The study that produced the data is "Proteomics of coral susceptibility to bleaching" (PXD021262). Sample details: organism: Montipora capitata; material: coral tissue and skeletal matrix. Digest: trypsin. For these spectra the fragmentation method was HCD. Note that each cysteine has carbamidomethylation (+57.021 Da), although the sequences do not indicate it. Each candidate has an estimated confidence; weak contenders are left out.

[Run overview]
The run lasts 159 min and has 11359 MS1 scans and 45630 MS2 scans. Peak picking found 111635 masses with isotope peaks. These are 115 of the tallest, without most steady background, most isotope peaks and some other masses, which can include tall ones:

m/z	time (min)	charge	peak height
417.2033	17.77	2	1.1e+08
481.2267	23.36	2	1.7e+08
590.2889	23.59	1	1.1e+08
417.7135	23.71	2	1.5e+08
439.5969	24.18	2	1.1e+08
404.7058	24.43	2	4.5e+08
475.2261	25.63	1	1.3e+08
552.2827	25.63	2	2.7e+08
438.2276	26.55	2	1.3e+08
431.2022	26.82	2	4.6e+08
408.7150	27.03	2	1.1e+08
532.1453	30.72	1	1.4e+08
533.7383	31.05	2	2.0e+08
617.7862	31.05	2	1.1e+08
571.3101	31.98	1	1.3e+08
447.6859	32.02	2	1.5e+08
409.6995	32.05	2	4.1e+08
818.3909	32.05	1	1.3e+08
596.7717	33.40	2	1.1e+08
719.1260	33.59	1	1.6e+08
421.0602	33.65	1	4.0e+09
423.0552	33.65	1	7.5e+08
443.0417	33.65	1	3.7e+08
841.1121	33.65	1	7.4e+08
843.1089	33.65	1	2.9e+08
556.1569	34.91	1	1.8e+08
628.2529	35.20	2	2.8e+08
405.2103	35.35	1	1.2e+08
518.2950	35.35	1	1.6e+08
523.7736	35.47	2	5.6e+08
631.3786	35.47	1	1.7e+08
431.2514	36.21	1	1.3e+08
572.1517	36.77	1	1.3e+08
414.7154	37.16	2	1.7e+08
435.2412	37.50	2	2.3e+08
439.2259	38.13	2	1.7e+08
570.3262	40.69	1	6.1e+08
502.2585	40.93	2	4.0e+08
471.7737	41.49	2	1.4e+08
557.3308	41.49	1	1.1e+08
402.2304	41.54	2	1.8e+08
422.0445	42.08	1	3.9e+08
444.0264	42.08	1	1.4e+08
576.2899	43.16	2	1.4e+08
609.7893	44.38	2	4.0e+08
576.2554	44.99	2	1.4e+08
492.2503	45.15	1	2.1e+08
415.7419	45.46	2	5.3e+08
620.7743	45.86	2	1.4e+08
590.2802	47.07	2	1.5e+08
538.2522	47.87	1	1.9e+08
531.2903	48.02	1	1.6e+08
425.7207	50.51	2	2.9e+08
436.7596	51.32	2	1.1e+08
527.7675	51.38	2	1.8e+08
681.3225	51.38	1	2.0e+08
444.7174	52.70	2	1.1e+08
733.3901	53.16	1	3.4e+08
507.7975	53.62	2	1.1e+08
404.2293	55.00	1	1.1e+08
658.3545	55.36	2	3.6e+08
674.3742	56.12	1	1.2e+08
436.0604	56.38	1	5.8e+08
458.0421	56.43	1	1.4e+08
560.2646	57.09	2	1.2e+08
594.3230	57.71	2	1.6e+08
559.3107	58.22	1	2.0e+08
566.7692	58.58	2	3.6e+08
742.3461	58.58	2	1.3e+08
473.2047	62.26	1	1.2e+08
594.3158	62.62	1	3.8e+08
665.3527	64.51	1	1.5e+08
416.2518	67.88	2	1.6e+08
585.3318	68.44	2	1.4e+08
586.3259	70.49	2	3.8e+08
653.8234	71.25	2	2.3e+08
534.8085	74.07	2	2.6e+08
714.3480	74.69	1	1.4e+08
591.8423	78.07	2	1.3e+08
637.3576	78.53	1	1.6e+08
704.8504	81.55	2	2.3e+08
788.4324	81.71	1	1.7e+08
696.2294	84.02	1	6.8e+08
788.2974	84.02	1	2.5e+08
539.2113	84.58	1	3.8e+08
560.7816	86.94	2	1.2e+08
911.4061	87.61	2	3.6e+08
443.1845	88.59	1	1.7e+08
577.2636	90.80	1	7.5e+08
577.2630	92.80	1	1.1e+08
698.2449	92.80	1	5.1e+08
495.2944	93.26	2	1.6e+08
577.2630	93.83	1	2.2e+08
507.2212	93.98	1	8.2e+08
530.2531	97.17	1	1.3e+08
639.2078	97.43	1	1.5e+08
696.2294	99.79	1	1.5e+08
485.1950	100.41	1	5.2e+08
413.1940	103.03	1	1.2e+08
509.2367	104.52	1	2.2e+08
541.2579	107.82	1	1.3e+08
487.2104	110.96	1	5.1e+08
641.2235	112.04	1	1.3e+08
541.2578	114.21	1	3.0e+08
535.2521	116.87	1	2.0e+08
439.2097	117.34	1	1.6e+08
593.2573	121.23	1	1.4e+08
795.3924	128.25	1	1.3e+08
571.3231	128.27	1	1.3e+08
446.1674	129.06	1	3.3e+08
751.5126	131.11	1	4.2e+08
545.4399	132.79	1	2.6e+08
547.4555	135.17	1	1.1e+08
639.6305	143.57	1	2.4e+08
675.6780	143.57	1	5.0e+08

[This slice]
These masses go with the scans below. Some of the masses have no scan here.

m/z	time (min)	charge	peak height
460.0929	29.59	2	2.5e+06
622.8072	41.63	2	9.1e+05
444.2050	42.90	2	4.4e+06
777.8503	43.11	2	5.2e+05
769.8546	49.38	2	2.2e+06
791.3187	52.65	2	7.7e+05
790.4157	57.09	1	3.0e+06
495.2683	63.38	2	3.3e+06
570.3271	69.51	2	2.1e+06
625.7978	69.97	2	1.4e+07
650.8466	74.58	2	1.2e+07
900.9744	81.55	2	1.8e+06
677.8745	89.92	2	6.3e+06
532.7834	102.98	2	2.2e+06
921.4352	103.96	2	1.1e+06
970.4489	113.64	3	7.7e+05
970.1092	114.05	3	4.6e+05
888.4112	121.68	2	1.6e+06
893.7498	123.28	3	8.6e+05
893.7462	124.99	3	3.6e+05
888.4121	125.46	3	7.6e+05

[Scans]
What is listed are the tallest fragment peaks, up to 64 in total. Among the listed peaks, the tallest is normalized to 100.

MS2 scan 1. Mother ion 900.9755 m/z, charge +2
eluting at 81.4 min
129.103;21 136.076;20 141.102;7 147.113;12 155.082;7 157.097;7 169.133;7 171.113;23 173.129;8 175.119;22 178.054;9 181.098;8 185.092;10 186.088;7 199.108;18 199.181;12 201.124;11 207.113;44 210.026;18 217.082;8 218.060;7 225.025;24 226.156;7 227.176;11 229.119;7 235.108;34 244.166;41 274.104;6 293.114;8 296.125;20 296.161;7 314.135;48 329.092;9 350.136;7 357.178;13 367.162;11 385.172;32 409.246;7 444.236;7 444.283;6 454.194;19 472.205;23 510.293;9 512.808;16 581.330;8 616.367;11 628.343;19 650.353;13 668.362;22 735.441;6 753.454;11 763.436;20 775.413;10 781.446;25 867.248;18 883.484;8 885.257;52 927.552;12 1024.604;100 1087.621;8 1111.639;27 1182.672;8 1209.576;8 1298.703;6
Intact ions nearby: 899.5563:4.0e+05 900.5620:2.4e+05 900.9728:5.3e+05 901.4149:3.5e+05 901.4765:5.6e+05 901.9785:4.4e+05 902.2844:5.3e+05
Peak annotations:
- 147.113: y1 +K
- 244.166: y2 +P
- 444.283: y4 +SL
- 616.367: y6 +TA
- 927.552: y9 +PTL
- 1024.604: y10 +P
- 512.808: y10^2+
- 1111.639: y11 +S
- 1182.672: y12 +A
- 235.108: b2 +SF
- 129.103: y1-18
- 226.156: y2-18
- 775.413: y16-17^2+
- 207.113: a2
- 274.104: int DAS
- 296.125: int PTD-18
- 296.161: int PPT
- 314.135: int PTD
- 385.172: int APTD
- 409.246: int PPTL
- 472.205: int PTDAS
- 510.293: int PPTLT
- 581.330: int PPTLTA
Hits: {"SFAPTDASPPTLTASLPK": "confident, 99%"}

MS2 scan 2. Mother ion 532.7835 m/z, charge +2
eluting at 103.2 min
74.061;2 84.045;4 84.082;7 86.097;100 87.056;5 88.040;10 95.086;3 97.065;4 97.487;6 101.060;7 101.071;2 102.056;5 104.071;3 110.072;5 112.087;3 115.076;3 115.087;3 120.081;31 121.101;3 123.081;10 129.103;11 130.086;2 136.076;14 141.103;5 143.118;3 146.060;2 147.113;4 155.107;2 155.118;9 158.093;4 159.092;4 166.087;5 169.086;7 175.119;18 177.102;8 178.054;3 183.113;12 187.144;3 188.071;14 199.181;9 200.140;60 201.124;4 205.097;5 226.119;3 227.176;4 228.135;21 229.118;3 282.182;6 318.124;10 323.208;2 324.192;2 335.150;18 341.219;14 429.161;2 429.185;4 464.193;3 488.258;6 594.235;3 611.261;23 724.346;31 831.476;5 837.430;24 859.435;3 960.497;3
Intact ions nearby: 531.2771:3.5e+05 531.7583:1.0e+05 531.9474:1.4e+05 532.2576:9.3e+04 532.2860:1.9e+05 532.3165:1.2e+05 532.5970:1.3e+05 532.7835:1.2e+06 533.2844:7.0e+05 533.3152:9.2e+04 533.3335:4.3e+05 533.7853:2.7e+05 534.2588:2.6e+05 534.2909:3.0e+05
Peak annotations:
- 175.119: y1 +R
- 335.150: y2 +C
- 464.193: y3 +E
- 611.261: y4 +F
- 724.346: y5 +I
- 837.430: y6 +L
- 228.135: b2 +NL
- 341.219: b3 +L
- 158.093: y1-17
- 318.124: y2-17
- 594.235: y4-17
- 323.208: b3-18
- 324.192: b3-17
- 87.056: a1
- 200.140: a2
- 199.181: int LL-28
- 227.176: int LL
- 84.045: E-18 immonium
- 86.097: L/I immonium
- 102.056: E immonium
- 112.087: R-17 immonium
- 120.081: F immonium
Hits: {"NLLIFECR": "fairly confident, 95%"}

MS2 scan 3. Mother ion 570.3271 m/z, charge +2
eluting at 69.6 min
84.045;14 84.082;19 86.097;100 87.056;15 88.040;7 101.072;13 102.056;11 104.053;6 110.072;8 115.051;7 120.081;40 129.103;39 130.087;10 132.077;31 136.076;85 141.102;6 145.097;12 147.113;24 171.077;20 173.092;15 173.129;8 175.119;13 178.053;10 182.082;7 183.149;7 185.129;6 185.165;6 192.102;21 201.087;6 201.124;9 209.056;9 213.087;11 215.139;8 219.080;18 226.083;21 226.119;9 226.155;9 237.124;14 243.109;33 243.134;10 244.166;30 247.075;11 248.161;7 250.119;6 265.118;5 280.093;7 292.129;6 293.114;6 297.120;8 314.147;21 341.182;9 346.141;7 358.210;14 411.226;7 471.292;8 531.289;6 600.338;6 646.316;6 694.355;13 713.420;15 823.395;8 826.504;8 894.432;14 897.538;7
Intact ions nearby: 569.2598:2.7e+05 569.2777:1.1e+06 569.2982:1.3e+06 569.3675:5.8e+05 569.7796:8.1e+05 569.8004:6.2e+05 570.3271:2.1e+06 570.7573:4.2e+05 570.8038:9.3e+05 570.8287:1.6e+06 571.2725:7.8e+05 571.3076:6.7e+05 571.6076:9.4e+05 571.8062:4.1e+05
Peak annotations:
- 147.113: y1 +K
- 244.166: y2 +P
- 358.210: y3 +N
- 471.292: y4 +I
- 600.338: y5 +E
- 713.420: y6 +L
- 826.504: y7 +I
- 897.538: y8 +A
- 243.109: b2 +NQ
- 314.147: b3 +A
- 129.103: y1-18
- 130.087: y1-17
- 226.155: y2-18
- 341.182: y3-17
- 226.083: b2-17
- 297.120: b3-17
- 87.056: a1
- 84.045: E-18 immonium
- 84.082: K-17 immonium
- 86.097: L/I immonium
- 101.072: Q immonium
- 102.056: E immonium
Hits: {"NQAILEINPK": "confident, 99%"}

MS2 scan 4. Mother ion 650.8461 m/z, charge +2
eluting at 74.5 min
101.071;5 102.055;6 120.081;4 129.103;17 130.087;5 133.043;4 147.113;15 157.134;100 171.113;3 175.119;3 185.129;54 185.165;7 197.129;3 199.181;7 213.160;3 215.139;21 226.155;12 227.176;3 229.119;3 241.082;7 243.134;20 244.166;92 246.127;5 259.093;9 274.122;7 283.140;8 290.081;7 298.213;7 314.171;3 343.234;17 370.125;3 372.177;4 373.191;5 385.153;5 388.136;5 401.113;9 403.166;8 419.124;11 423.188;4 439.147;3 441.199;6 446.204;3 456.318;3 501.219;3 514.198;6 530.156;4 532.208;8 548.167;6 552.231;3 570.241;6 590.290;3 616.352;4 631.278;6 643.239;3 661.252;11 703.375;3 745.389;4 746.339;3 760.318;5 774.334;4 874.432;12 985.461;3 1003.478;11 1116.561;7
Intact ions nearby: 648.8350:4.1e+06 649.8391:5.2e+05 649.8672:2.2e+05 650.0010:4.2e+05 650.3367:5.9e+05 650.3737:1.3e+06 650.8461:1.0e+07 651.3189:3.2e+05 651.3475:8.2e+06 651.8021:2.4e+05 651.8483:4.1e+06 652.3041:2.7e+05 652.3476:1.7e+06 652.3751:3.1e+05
Peak annotations:
- 147.113: y1 +K
- 244.166: y2 +P
- 343.234: y3 +V
- 456.318: y4 +I
- 616.352: y5 +C
- 745.389: y6 +E
- 874.432: y7 +E
- 1003.478: y8 +E
- 1116.561: y9 +L
- 185.129: b2 +AI
- 298.213: b3 +L
- 129.103: y1-18
- 130.087: y1-17
- 226.155: y2-18
- 985.461: y8-18
- 157.134: a2
- 185.165: int IV-28
- 197.129: int VP
- 199.181: int IL-28
- 213.160: int IV
- 215.139: int LE-28
- 227.176: int IL
- 241.082: int EE-18
- 243.134: int LE
- 246.127: int CI-28
- 259.093: int EE
- 274.122: int CI
- 290.081: int EC
- 370.125: int EEE-18
- 372.177: int LEE
- 373.191: int CIV
- 385.153: int ECI-18
- 388.136: int EEE
- 401.113: int EEC-18
- 403.166: int ECI
- 419.124: int EEC
- 501.219: int LEEE
- 532.208: int EECI
- 548.167: int EEEC
- 102.055: E immonium
- 133.043: C(cam) immonium
Hits: {"AILEEECIVPK": "confident, 99%"}

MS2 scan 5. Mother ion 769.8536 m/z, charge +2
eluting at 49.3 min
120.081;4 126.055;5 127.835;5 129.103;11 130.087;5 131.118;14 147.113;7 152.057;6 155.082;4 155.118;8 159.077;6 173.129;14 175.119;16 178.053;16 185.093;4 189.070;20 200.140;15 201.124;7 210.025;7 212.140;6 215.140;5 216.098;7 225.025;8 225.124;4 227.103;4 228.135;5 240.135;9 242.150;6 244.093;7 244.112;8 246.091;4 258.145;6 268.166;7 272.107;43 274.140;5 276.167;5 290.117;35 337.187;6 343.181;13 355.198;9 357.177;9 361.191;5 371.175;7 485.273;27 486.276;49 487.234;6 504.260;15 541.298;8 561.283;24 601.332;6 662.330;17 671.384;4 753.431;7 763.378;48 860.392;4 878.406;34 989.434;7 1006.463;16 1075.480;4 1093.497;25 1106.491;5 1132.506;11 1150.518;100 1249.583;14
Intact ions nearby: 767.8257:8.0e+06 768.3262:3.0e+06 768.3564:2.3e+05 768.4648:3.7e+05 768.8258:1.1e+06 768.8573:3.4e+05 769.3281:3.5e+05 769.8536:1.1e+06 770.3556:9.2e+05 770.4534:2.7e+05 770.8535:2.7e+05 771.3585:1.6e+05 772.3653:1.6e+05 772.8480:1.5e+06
Peak annotations:
- 175.119: y1 +R
- 276.167: y2 +T
- 504.260: y4 +PM
- 561.283: y5 +G
- 662.330: y6 +T
- 763.378: y7 +T
- 878.406: y8 +D
- 1006.463: y9 +Q
- 1093.497: y10 +S
- 1150.518: y11 +G
- 1249.583: y12 +V
- 189.070: b2 +MG
- 290.117: b3 +T
- 1132.506: b12
- 487.234: y4-17
- 860.392: y8-18
- 989.434: y9-17
- 1075.480: y10-18
- 272.107: b3-18
- 371.175: b4-18
- 155.082: int GP
- 159.077: int GT
- 173.129: int TV-28
- 201.124: int TV
- 216.098: int SQ
- 240.135: int GTV-18
- 244.093: int QD
- 258.145: int GTV
- 357.177: int TTGP
Hits: {"MGTVGSQDTTGPMTR": "confident, 99%"}

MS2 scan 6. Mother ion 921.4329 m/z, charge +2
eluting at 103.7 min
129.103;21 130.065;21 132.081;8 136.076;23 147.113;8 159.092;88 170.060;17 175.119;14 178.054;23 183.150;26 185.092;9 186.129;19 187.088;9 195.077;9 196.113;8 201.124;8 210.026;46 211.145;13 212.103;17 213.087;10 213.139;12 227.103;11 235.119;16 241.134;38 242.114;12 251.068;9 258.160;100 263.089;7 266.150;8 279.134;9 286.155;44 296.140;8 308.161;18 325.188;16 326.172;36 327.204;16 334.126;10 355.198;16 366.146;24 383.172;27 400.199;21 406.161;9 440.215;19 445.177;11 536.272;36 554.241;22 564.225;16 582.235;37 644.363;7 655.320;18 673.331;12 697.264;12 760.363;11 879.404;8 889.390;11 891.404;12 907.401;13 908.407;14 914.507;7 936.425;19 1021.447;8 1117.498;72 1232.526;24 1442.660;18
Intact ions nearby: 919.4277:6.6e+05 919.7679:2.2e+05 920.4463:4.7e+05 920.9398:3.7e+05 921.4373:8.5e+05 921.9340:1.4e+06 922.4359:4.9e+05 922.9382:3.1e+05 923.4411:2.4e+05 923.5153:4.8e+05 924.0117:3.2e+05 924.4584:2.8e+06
Peak annotations:
- 536.272: y5
- 673.331: y6 +H
- 760.363: y7 +S
- 891.404: y8 +M
- 1117.498: y10 +PE
- 1232.526: y11 +D
- 1442.660: y13 +PI
- 286.155: b2 +WV
- 400.199: b3 +N
- 655.320: y6-18
- 383.172: b3-17
- 258.160: a2
- 242.114: int PSG
- 325.188: int NPI
- 326.172: int PID
- 355.198: int PSGL
- 440.215: int NPID
- 445.177: int PEMS
- 582.235: int PEMSH
- 136.076: Y immonium
- 159.092: W immonium
Hits: {"WVNPIDPEMSHPSGLY": "confident, 99%"}

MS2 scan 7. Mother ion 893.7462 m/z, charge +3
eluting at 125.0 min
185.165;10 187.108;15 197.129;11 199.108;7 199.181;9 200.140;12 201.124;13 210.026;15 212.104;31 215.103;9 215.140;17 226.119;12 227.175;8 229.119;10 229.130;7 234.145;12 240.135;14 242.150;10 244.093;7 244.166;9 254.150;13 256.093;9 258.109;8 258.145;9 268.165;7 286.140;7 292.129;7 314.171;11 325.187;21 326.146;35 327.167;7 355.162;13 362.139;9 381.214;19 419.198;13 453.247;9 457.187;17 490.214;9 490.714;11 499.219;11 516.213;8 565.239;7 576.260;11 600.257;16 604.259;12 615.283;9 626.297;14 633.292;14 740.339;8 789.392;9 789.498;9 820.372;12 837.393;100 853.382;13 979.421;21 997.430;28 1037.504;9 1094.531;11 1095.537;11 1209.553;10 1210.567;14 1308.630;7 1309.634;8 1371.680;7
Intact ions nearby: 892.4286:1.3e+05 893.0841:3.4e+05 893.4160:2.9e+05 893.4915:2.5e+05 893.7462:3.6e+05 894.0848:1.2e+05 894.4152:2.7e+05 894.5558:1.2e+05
Peak annotations:
- 234.145: y2 +SK
- 381.214: y3 +F
- 626.297: y5 +NM
- 740.339: y6 +N
- 837.393: y7 +P
- 419.198: b4
- 633.292: b6 +DV
- 997.430: b9 +YNS
- 820.372: y7-17
- 254.150: b3-18
- 516.213: b5-18
- 615.283: b6-18
- 979.421: b9-18
- 244.166: a3
- 242.150: int AAV
- 314.171: int VVD
- 326.146: int PNN
- 362.139: int VM(+15.99)D
- 457.187: int PNNM
- 604.259: int PNNMF
Hits: {"ATVM(+15.99)DVYNSM(+15.99)AAVVDGSVPNNMFSK": "fairly confident, 90%"}

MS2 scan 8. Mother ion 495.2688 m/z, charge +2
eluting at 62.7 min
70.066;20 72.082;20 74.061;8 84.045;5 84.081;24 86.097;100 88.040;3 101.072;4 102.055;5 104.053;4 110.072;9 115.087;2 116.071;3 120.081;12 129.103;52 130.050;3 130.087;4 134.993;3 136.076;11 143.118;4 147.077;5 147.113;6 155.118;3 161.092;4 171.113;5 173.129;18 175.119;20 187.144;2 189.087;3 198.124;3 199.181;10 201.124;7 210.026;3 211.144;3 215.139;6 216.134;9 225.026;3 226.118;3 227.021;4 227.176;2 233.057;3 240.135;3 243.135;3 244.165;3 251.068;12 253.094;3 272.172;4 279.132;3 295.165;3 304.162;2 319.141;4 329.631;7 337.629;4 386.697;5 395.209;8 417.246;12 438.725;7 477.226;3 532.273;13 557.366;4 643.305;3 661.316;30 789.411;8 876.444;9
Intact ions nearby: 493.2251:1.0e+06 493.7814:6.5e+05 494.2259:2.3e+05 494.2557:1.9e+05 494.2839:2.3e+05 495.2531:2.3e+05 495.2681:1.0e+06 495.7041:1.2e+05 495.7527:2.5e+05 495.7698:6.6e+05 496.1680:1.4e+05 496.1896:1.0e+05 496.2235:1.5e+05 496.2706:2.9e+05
Peak annotations: nothing assigned
Hits: unassigned

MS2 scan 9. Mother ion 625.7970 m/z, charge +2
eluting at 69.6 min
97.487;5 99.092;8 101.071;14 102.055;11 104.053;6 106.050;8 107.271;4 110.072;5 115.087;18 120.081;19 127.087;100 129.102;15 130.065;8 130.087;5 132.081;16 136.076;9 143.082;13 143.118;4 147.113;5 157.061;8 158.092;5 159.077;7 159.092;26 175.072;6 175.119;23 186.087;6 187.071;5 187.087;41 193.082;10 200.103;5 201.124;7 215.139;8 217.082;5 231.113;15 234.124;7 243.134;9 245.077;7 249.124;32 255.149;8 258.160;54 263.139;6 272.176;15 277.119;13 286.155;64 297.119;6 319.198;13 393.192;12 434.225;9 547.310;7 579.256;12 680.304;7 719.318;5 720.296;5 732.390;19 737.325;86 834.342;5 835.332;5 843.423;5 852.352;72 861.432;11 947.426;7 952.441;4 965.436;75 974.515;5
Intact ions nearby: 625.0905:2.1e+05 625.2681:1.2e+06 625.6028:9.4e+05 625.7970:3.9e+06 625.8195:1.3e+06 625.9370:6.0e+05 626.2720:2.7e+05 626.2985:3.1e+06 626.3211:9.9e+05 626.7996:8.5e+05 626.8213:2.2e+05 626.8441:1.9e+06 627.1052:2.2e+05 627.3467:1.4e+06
Peak annotations:
- 175.119: y1 +R
- 393.192: y3 +SM
- 579.256: y5 +GE
- 680.304: y6 +T
- 737.325: y7 +G
- 852.352: y8 +D
- 965.436: y9 +I
- 286.155: b2 +VW
- 158.092: y1-17
- 719.318: y7-18
- 720.296: y7-17
- 834.342: y8-18
- 835.332: y8-17
- 947.426: y9-18
- 258.160: a2
- 159.077: int GT
- 187.071: int GE
- 217.082: int ES
- 102.055: E immonium
- 104.053: M immonium
- 159.092: W immonium
Hits: {"VWIDGTGESMR": "confident, 99%"}

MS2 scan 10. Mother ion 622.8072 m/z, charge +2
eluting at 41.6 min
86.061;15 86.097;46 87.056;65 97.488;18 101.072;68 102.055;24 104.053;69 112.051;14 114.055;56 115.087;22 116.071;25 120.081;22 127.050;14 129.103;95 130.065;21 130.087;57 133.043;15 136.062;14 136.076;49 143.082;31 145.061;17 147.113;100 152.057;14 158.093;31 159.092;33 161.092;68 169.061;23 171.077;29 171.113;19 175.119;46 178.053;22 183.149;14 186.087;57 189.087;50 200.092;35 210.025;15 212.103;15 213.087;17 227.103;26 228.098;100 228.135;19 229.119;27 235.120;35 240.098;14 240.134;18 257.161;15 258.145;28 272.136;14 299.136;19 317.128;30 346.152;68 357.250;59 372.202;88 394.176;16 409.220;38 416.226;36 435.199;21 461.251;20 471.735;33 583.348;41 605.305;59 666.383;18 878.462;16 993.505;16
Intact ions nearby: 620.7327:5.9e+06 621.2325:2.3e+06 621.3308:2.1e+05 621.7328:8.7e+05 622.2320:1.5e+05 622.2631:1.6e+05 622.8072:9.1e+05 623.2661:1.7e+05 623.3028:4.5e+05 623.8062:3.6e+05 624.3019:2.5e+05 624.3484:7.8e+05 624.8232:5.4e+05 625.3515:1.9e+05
Peak annotations:
- 147.113: y1 +K
- 461.251: y3 +WQ
- 114.055: b1 +(+42.01)-A
- 228.098: b2 +N
- 299.136: b3 +A
- 129.103: y1-18
- 130.087: y1-17
- 257.161: y2-18
- 258.145: y2-17
- 86.061: a1
- 87.056: N immonium
- 101.072: Q immonium
- 159.092: W immonium
Hits: {"(+42.01)-ANANDKQWQK": "tentative, 50%", "ANANDK(+42.01)QWQK": "tentative, 45%"}

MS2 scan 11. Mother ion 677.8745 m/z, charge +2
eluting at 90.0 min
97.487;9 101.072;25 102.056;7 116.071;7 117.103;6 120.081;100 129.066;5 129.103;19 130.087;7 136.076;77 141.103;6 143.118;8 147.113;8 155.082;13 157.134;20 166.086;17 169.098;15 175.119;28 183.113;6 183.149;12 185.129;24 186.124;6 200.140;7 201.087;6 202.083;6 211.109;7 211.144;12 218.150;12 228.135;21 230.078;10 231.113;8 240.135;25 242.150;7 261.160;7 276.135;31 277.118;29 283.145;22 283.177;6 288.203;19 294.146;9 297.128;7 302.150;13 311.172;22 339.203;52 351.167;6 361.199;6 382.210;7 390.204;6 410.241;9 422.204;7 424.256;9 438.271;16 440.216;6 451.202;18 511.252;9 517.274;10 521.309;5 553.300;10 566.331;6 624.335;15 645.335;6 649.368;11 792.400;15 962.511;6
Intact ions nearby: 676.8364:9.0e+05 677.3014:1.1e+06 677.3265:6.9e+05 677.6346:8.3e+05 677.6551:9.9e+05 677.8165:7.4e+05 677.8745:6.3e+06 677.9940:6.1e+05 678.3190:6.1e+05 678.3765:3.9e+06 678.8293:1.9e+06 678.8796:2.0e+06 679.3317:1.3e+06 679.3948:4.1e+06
Peak annotations:
- 166.086: y1 +F
- 294.146: y2 +Q
- 185.129: b2 +LA
- 553.300: b6
- 624.335: b7 +A
- 276.135: y2-18
- 277.118: y2-17
- 157.134: a2
- 240.135: int PAA
- 311.172: int PAAA
- 339.203: int PLQ
- 410.241: int APLQ
- 438.271: int PLQV
- 521.309: int PAAAPL
- 566.331: int PLQVQ
- 101.072: Q immonium
- 102.056: E immonium
- 120.081: F immonium
Hits: {"LAEPAAAPLQVQF": "fairly confident, 90%"}

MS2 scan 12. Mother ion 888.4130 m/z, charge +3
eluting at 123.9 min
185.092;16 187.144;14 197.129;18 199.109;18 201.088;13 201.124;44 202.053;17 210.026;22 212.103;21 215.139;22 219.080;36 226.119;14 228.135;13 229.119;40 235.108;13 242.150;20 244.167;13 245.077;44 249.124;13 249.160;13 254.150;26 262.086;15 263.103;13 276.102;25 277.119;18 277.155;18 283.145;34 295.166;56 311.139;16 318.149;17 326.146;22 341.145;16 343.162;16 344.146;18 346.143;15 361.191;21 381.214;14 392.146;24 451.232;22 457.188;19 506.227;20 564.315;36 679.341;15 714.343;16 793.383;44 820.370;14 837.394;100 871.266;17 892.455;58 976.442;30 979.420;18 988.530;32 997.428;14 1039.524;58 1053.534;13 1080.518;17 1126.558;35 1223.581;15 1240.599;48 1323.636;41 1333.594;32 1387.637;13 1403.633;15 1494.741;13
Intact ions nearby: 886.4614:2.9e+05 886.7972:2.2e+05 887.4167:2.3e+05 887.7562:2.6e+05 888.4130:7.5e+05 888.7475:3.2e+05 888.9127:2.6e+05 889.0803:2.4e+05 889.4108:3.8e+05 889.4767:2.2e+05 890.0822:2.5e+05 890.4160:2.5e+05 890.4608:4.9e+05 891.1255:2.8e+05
Compared with scan 7, this peptide measures about 16.00 Da lighter. Shared peaks include that scan's b9, y3 and y7.
Peak annotations:
- 381.214: y3 +FSK
- 837.394: y7
- 1080.518: y10 +GSV
- 997.428: b9
- 820.370: y7-17
- 254.150: b3-18
- 979.420: b9-18
- 244.167: a3
Hits: {"ATVM(+15.99)DVYNSMAAVVDGSVPNNMFSK": "tentative, 60%"}

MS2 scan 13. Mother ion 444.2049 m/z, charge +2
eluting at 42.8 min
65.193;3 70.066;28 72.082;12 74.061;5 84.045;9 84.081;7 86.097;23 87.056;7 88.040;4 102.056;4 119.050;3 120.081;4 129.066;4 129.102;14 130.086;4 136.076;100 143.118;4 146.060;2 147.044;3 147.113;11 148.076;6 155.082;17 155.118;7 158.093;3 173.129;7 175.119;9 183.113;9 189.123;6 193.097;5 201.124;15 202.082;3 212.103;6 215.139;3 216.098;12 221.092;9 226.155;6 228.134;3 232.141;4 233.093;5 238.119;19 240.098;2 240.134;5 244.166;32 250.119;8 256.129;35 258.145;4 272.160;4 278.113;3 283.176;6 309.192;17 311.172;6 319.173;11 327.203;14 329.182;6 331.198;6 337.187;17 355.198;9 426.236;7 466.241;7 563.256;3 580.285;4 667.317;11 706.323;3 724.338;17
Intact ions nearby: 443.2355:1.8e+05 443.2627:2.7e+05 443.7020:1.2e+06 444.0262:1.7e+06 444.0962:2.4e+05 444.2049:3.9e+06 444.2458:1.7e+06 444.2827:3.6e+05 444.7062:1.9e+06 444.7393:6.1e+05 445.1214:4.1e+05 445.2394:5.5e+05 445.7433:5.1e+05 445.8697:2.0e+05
Peak annotations:
- 175.119: y1 +R
- 319.173: y3 +GS
- 466.241: y4 +F
- 580.285: y5 +N
- 667.317: y6 +S
- 724.338: y7 +G
- 221.092: b2 +YG
- 158.093: y1-17
- 563.256: y5-17
- 706.323: y7-18
- 193.097: a2
- 87.056: N immonium
- 120.081: F immonium
- 136.076: Y immonium
Hits: {"YGSNFGSR": "confident, 99%"}

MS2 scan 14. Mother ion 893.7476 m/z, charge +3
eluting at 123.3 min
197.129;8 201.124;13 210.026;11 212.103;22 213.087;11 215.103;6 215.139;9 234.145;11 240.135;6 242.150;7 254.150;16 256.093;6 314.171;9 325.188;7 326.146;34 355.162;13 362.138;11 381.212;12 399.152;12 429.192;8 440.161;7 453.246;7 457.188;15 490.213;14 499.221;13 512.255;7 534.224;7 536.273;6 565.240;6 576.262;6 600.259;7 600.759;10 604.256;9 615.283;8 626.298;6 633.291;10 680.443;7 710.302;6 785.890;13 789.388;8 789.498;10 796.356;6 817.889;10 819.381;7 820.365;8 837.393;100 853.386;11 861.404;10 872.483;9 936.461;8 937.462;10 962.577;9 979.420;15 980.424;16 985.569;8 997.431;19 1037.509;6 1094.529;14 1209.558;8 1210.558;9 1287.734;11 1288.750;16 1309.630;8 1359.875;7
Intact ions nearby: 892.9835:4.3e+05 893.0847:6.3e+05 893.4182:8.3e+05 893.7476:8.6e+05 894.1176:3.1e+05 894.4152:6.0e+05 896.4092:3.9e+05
Same precursor as scan 7, but 2 min earlier. The peaks in common include that scan's b6, b9, y2, y3, y5 and y7.
Peak annotations:
- 234.145: y2 +SK
- 381.212: y3 +F
- 512.255: y4 +M
- 626.298: y5 +N
- 837.393: y7 +PN
- 936.461: y8 +V
- 534.224: b5
- 633.291: b6 +V
- 796.356: b7 +Y
- 997.431: b9 +NS
- 819.381: y7-18
- 820.365: y7-17
- 254.150: b3-18
- 615.283: b6-18
- 979.420: b9-18
- 242.150: int AAV
- 314.171: int VVD
- 326.146: int PNN
- 362.138: int VM(+15.99)D
- 457.188: int PNNM
- 604.256: int PNNMF
- 980.424: b9-18 M+1
Hits: {"ATVM(+15.99)DVYNSM(+15.99)AAVVDGSVPNNMFSK": "fairly confident, 90%"}

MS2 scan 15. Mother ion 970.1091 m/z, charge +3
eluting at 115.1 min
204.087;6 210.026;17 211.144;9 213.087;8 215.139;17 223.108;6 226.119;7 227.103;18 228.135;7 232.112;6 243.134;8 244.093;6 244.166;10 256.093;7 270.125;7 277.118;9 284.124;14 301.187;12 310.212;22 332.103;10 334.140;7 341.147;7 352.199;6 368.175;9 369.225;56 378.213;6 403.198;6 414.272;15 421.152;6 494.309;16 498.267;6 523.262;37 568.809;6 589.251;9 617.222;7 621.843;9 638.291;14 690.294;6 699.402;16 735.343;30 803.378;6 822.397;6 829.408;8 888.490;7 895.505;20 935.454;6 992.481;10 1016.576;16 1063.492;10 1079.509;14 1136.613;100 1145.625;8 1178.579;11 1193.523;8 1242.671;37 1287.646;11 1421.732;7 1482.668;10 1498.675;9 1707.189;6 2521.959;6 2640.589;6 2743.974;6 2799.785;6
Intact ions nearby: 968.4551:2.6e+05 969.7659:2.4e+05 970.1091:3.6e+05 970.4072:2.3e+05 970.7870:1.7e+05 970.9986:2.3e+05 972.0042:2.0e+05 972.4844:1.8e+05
Peak annotations:
- 244.166: y2 +PK
- 301.187: y3 +G
- 414.272: y4 +I
- 699.402: y7 +GLD
- 1016.576: y10 +GFL
- 1145.625: y11 +E
- 1242.671: y12 +P
- 621.843: y12^2+
- 334.140: b3 +FGE
- 617.222: b6-18
Hits: {"FGEDGEIQDGDMDTGVPEGFLGLDIGPK": "fairly confident, 90%"}

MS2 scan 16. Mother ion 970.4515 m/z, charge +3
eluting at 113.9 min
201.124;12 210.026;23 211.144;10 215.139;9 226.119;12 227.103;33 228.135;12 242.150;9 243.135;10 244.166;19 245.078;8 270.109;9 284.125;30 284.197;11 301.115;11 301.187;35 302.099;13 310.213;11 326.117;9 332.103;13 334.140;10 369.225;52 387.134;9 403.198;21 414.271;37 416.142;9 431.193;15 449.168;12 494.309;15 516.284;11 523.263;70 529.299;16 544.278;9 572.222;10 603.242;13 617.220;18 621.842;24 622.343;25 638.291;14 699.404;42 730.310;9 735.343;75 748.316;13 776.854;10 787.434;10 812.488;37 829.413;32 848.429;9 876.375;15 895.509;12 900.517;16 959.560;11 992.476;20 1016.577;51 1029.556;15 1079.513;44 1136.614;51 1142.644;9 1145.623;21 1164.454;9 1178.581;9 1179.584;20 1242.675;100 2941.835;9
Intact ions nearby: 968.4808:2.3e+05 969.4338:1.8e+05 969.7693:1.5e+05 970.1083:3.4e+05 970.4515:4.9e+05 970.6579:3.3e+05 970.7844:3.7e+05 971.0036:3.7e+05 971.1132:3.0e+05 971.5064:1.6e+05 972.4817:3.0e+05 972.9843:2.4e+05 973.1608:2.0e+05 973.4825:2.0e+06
Peak annotations:
- 244.166: y2 +PK
- 301.187: y3 +G
- 414.271: y4 +I
- 529.299: y5 +D
- 699.404: y7 +GL
- 812.488: y8 +L
- 959.560: y9 +F
- 1016.577: y10 +G
- 1145.623: y11 +E
- 1242.675: y12 +P
- 621.842: y12^2+
- 334.140: b3 +FGE
- 449.168: b4 +D
- 748.316: b7 +GEI
- 876.375: b8 +Q
- 617.220: b6-18
- 730.310: b7-18
- 284.125: int PEG
- 284.197: int LGL
- 301.115: int QDG
- 302.099: int GED
- 416.142: int QDGD
- 431.193: int PEGF
- 544.278: int PEGFL
- 622.343: y12^2+ M+1
Hits: {"FGEDGEIQDGDMDTGVPEGFLGLDIGPK with an M+1 precursor": "confident, 99%"}

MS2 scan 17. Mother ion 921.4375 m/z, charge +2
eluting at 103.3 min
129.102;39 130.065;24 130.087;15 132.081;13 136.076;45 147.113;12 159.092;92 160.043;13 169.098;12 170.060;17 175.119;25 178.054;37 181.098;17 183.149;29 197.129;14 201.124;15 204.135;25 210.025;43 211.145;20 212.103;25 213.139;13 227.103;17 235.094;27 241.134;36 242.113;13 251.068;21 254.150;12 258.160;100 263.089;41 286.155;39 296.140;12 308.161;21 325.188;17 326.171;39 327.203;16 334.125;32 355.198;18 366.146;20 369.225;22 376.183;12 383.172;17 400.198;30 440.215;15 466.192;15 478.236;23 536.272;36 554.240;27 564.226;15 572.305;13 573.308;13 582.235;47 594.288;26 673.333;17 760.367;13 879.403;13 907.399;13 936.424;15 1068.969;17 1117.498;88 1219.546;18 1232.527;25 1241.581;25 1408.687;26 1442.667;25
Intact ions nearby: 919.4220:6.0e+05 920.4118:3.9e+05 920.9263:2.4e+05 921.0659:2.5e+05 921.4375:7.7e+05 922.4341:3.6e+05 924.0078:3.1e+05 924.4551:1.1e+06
Same precursor as scan 6 and at about the same time. The peaks in common include scan 6's b2, b3, y5, y6, y7, y10, y11 and y13.
Peak annotations:
- 536.272: y5
- 673.333: y6 +H
- 760.367: y7 +S
- 1117.498: y10 +PEM
- 1232.527: y11 +D
- 1442.667: y13 +PI
- 286.155: b2 +WV
- 400.198: b3 +N
- 383.172: b3-17
- 258.160: a2
- 242.113: int PSG
- 325.188: int NPI
- 326.171: int PID
- 355.198: int PSGL
- 440.215: int NPID
- 582.235: int PEMSH
- 136.076: Y immonium
- 159.092: W immonium
Hits: {"WVNPIDPEMSHPSGLY": "fairly confident, 90%"}

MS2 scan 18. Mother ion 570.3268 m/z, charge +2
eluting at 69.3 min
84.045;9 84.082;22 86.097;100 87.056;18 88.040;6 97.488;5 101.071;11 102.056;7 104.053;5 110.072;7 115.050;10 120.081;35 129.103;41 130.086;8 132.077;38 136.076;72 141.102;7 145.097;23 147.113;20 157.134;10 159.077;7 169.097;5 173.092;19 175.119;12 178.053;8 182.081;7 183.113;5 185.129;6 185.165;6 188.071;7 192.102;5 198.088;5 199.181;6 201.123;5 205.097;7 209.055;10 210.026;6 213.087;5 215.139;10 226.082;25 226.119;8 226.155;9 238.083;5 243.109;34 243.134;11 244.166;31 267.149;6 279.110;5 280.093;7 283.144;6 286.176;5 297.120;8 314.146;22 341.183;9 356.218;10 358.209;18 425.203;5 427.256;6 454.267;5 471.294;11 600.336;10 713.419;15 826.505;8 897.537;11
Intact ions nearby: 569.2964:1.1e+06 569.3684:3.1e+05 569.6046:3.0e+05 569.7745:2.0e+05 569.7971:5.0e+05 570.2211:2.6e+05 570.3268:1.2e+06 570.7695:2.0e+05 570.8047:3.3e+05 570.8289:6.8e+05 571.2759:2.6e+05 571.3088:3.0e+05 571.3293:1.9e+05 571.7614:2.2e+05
Same precursor as scan 3 and at about the same time. Shared peaks include that scan's y1, y2, y3, y4, y5, y6, y7 and y8.
Peak annotations:
- 147.113: y1 +K
- 244.166: y2 +P
- 358.209: y3 +N
- 471.294: y4 +I
- 600.336: y5 +E
- 713.419: y6 +L
- 826.505: y7 +I
- 897.537: y8 +A
- 243.109: b2 +NQ
- 314.146: b3 +A
- 129.103: y1-18
- 130.086: y1-17
- 226.155: y2-18
- 341.183: y3-17
- 454.267: y4-17
- 226.082: b2-17
- 297.120: b3-17
- 87.056: a1
- 356.218: int ILE
- 427.256: int AILE
- 84.045: E-18 immonium
- 84.082: K-17 immonium
- 86.097: L/I immonium
- 101.071: Q immonium
- 102.056: E immonium
Hits: {"NQAILEINPK": "confident, 99%"}

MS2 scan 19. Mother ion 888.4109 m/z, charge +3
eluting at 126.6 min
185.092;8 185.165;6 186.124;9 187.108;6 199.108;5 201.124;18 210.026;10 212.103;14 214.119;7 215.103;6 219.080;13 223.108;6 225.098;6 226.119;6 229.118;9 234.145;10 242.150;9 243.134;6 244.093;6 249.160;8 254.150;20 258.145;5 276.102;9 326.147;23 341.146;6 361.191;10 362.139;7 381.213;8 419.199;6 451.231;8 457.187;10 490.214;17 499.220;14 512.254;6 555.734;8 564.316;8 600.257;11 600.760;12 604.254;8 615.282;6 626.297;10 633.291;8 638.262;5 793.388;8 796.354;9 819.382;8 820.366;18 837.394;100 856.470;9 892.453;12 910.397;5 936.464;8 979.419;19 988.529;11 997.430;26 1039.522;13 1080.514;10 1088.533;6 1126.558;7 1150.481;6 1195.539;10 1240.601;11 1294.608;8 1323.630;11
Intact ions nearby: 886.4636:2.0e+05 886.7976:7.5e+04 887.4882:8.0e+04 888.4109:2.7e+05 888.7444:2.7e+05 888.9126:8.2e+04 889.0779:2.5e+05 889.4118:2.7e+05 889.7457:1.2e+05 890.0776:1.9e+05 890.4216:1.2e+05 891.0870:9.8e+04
Relative to scan 7, this peptide measures about 16.01 Da lighter. Shared peaks include scan 7's b4, b6, b9, y2, y3, y5 and y7.
Peak annotations:
- 234.145: y2 +SK
- 381.213: y3 +F
- 512.254: y4 +M
- 626.297: y5 +N
- 837.394: y7 +PN
- 936.464: y8 +V
- 1080.514: y10 +GS
- 1195.539: y11 +D
- 1294.608: y12 +V
- 419.199: b4
- 633.291: b6 +DV
- 796.354: b7 +Y
- 910.397: b8 +N
- 997.430: b9 +S
- 819.382: y7-18
- 820.366: y7-17
- 254.150: b3-18
- 615.282: b6-18
- 979.419: b9-18
- 187.108: int SV
- 201.124: int TV
- 212.103: int PN
- 215.103: int DV
- 219.080: int SM
- 242.150: int AAV
- 326.147: int PNN
- 362.139: int VM(+15.99)D
- 457.187: int PNNM
- 604.254: int PNNMF
Hits: {"ATVM(+15.99)DVYNSMAAVVDGSVPNNMFSK": "confident, 99%"}

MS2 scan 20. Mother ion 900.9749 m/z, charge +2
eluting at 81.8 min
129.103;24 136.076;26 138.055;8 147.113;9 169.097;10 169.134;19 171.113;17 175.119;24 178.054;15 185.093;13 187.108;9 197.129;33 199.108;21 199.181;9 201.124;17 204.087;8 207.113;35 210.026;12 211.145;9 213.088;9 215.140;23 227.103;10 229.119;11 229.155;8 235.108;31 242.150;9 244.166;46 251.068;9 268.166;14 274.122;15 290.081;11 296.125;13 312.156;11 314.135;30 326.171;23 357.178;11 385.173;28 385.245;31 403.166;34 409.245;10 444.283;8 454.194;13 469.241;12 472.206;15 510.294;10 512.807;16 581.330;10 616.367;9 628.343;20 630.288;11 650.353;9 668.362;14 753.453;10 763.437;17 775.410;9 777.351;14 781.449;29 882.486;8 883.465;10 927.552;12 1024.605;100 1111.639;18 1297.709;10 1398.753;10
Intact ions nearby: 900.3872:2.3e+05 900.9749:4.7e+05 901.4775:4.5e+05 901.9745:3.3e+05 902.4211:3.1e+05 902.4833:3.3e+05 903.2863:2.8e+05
The same precursor as scan 1 and at about the same time. Recurring here: scan 1's y1, y2, y4, y6, y9, y10, y10^2+ and y11.
Peak annotations:
- 147.113: y1 +K
- 244.166: y2 +P
- 444.283: y4 +SL
- 616.367: y6 +TA
- 927.552: y9 +PTL
- 1024.605: y10 +P
- 512.807: y10^2+
- 1111.639: y11 +S
- 1297.709: y13 +DA
- 1398.753: y14 +T
- 235.108: b2 +SF
- 777.351: b8
- 129.103: y1-18
- 775.410: y16-17^2+
- 207.113: a2
- 296.125: int PTD-18
- 314.135: int PTD
- 385.173: int APTD
- 409.245: int PPTL
- 472.206: int PTDAS
- 510.294: int PPTLT
- 581.330: int PPTLTA
Hits: {"SFAPTDASPPTLTASLPK": "confident, 99%"}

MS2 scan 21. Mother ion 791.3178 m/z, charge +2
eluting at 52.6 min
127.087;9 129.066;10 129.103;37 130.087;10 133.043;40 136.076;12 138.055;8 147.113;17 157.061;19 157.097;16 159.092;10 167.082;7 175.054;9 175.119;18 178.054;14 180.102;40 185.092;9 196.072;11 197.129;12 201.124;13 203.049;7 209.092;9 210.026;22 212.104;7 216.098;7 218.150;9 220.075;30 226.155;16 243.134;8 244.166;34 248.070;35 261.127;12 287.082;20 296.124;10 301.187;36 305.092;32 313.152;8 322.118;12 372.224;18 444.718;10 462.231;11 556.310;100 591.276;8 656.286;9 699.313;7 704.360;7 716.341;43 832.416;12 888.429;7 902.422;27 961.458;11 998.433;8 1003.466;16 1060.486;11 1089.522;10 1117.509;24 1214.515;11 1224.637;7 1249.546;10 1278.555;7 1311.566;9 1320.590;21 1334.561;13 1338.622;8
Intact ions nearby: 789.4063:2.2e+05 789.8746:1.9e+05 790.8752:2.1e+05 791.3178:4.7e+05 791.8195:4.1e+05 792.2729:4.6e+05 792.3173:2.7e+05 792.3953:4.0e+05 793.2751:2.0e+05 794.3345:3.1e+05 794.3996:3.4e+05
Peak annotations:
- 147.113: y1 +K
- 244.166: y2 +P
- 301.187: y3 +G
- 372.224: y4 +A
- 556.310: y6 +PS
- 716.341: y7 +C
- 902.422: y8 +W
- 1003.466: y9 +T
- 1060.486: y10 +G
- 1117.509: y11 +G
- 1334.561: y13 +GC
- 248.070: b2 +CS
- 305.092: b3 +G
- 129.103: y1-18
- 130.087: y1-17
- 226.155: y2-18
- 699.313: y7-17
- 287.082: b3-18
- 133.043: a1
- 220.075: a2
- 129.066: int AG
- 157.097: int PS-28
- 167.082: int PS-18
- 185.092: int PS
- 216.098: int GGT
- 313.152: int PSAG
- 159.092: W immonium
Hits: {"CSGCGGTWCPSAGPK": "confident, 99%"}

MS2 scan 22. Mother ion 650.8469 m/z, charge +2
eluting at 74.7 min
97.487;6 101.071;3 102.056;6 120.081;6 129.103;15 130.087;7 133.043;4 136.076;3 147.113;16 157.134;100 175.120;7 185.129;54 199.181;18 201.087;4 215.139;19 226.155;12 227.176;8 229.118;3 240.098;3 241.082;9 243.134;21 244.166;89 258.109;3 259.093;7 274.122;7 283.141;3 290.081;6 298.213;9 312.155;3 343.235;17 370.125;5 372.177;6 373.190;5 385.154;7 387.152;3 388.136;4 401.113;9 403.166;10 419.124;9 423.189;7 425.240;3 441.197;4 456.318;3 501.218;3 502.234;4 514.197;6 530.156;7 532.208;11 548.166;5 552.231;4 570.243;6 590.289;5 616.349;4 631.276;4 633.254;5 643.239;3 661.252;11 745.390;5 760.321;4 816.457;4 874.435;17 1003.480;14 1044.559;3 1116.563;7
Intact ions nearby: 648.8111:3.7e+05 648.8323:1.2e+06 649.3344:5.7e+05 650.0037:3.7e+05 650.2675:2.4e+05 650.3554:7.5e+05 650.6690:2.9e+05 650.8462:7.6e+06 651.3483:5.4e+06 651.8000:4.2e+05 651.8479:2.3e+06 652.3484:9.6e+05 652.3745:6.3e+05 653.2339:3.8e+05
Same precursor as scan 4 and at about the same time. Shared peaks include that scan's y2, y3, y4, y5, y6, y7, y8 and y9.
Peak annotations:
- 147.113: y1 +K
- 244.166: y2 +P
- 343.235: y3 +V
- 456.318: y4 +I
- 616.349: y5 +C
- 745.390: y6 +E
- 874.435: y7 +E
- 1003.480: y8 +E
- 1116.563: y9 +L
- 185.129: b2 +AI
- 298.213: b3 +L
- 129.103: y1-18
- 130.087: y1-17
- 226.155: y2-18
- 157.134: a2
- 199.181: int IL-28
- 215.139: int LE-28
- 227.176: int IL
- 241.082: int EE-18
- 243.134: int LE
- 259.093: int EE
- 274.122: int CI
- 290.081: int EC
- 370.125: int EEE-18
- 372.177: int LEE
- 373.190: int CIV
- 385.154: int ECI-18
- 388.136: int EEE
- 401.113: int EEC-18
- 403.166: int ECI
- 419.124: int EEC
- 501.218: int LEEE
- 502.234: int ECIV
- 532.208: int EECI
- 548.166: int EEEC
- 102.056: E immonium
- 133.043: C(cam) immonium
Hits: {"AILEEECIVPK": "confident, 99%"}

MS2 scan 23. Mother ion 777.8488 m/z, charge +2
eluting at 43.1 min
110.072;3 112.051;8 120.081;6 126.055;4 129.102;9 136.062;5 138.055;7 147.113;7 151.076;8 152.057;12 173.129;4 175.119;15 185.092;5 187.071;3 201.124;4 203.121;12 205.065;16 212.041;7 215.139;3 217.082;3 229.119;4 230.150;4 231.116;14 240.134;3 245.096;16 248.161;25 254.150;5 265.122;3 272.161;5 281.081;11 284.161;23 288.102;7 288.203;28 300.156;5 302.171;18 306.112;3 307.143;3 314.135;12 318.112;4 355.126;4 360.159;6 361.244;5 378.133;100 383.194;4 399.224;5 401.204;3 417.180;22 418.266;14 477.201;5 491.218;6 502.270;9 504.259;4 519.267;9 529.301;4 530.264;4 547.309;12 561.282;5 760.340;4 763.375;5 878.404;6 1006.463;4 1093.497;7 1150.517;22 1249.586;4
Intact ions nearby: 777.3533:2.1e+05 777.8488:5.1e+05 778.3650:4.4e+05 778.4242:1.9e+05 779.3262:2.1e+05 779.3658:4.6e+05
Compared with scan 5, this peptide measures about 15.99 Da heavier. Recurring here: that scan's y4, y5, y7, y8, y9, y10, y11 and y12. Moved by the same mass: that scan's b2 to 205.065, b3 to 306.112.
Peak annotations:
- 175.119: y1 +R
- 504.259: y4 +PMT
- 561.282: y5 +G
- 763.375: y7 +TT
- 878.404: y8 +D
- 1006.463: y9 +Q
- 1093.497: y10 +S
- 1150.517: y11 +G
- 1249.586: y12 +V
- 205.065: b2 +M(+15.99)G
- 306.112: b3 +T
- 288.102: b3-18
Hits: {"M(+15.99)GTVGSQDTTGPMTR": "confident, 99%"}

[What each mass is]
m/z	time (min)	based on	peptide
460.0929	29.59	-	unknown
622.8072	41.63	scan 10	(+42.01)-ANANDKQWQK (site uncertain)
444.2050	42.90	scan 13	YGSNFGSR
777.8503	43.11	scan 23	M(+15.99)GTVGSQDTTGPMTR
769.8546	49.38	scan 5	MGTVGSQDTTGPMTR
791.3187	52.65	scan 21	CSGCGGTWCPSAGPK
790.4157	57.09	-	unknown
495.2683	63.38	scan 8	unknown
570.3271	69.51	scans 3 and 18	NQAILEINPK
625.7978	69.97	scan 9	VWIDGTGESMR
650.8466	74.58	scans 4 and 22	AILEEECIVPK
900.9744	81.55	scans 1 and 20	SFAPTDASPPTLTASLPK
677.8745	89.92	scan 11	LAEPAAAPLQVQF
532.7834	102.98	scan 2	NLLIFECR
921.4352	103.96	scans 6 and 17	WVNPIDPEMSHPSGLY
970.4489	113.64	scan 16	FGEDGEIQDGDMDTGVPEGFLGLDIGPK with an M+1 precursor
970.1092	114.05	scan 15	FGEDGEIQDGDMDTGVPEGFLGLDIGPK
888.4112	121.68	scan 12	ATVM(+15.99)DVYNSMAAVVDGSVPNNMFSK (uncertain)
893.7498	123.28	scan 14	ATVM(+15.99)DVYNSM(+15.99)AAVVDGSVPNNMFSK
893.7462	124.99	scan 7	ATVM(+15.99)DVYNSM(+15.99)AAVVDGSVPNNMFSK
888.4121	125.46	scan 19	ATVM(+15.99)DVYNSMAAVVDGSVPNNMFSK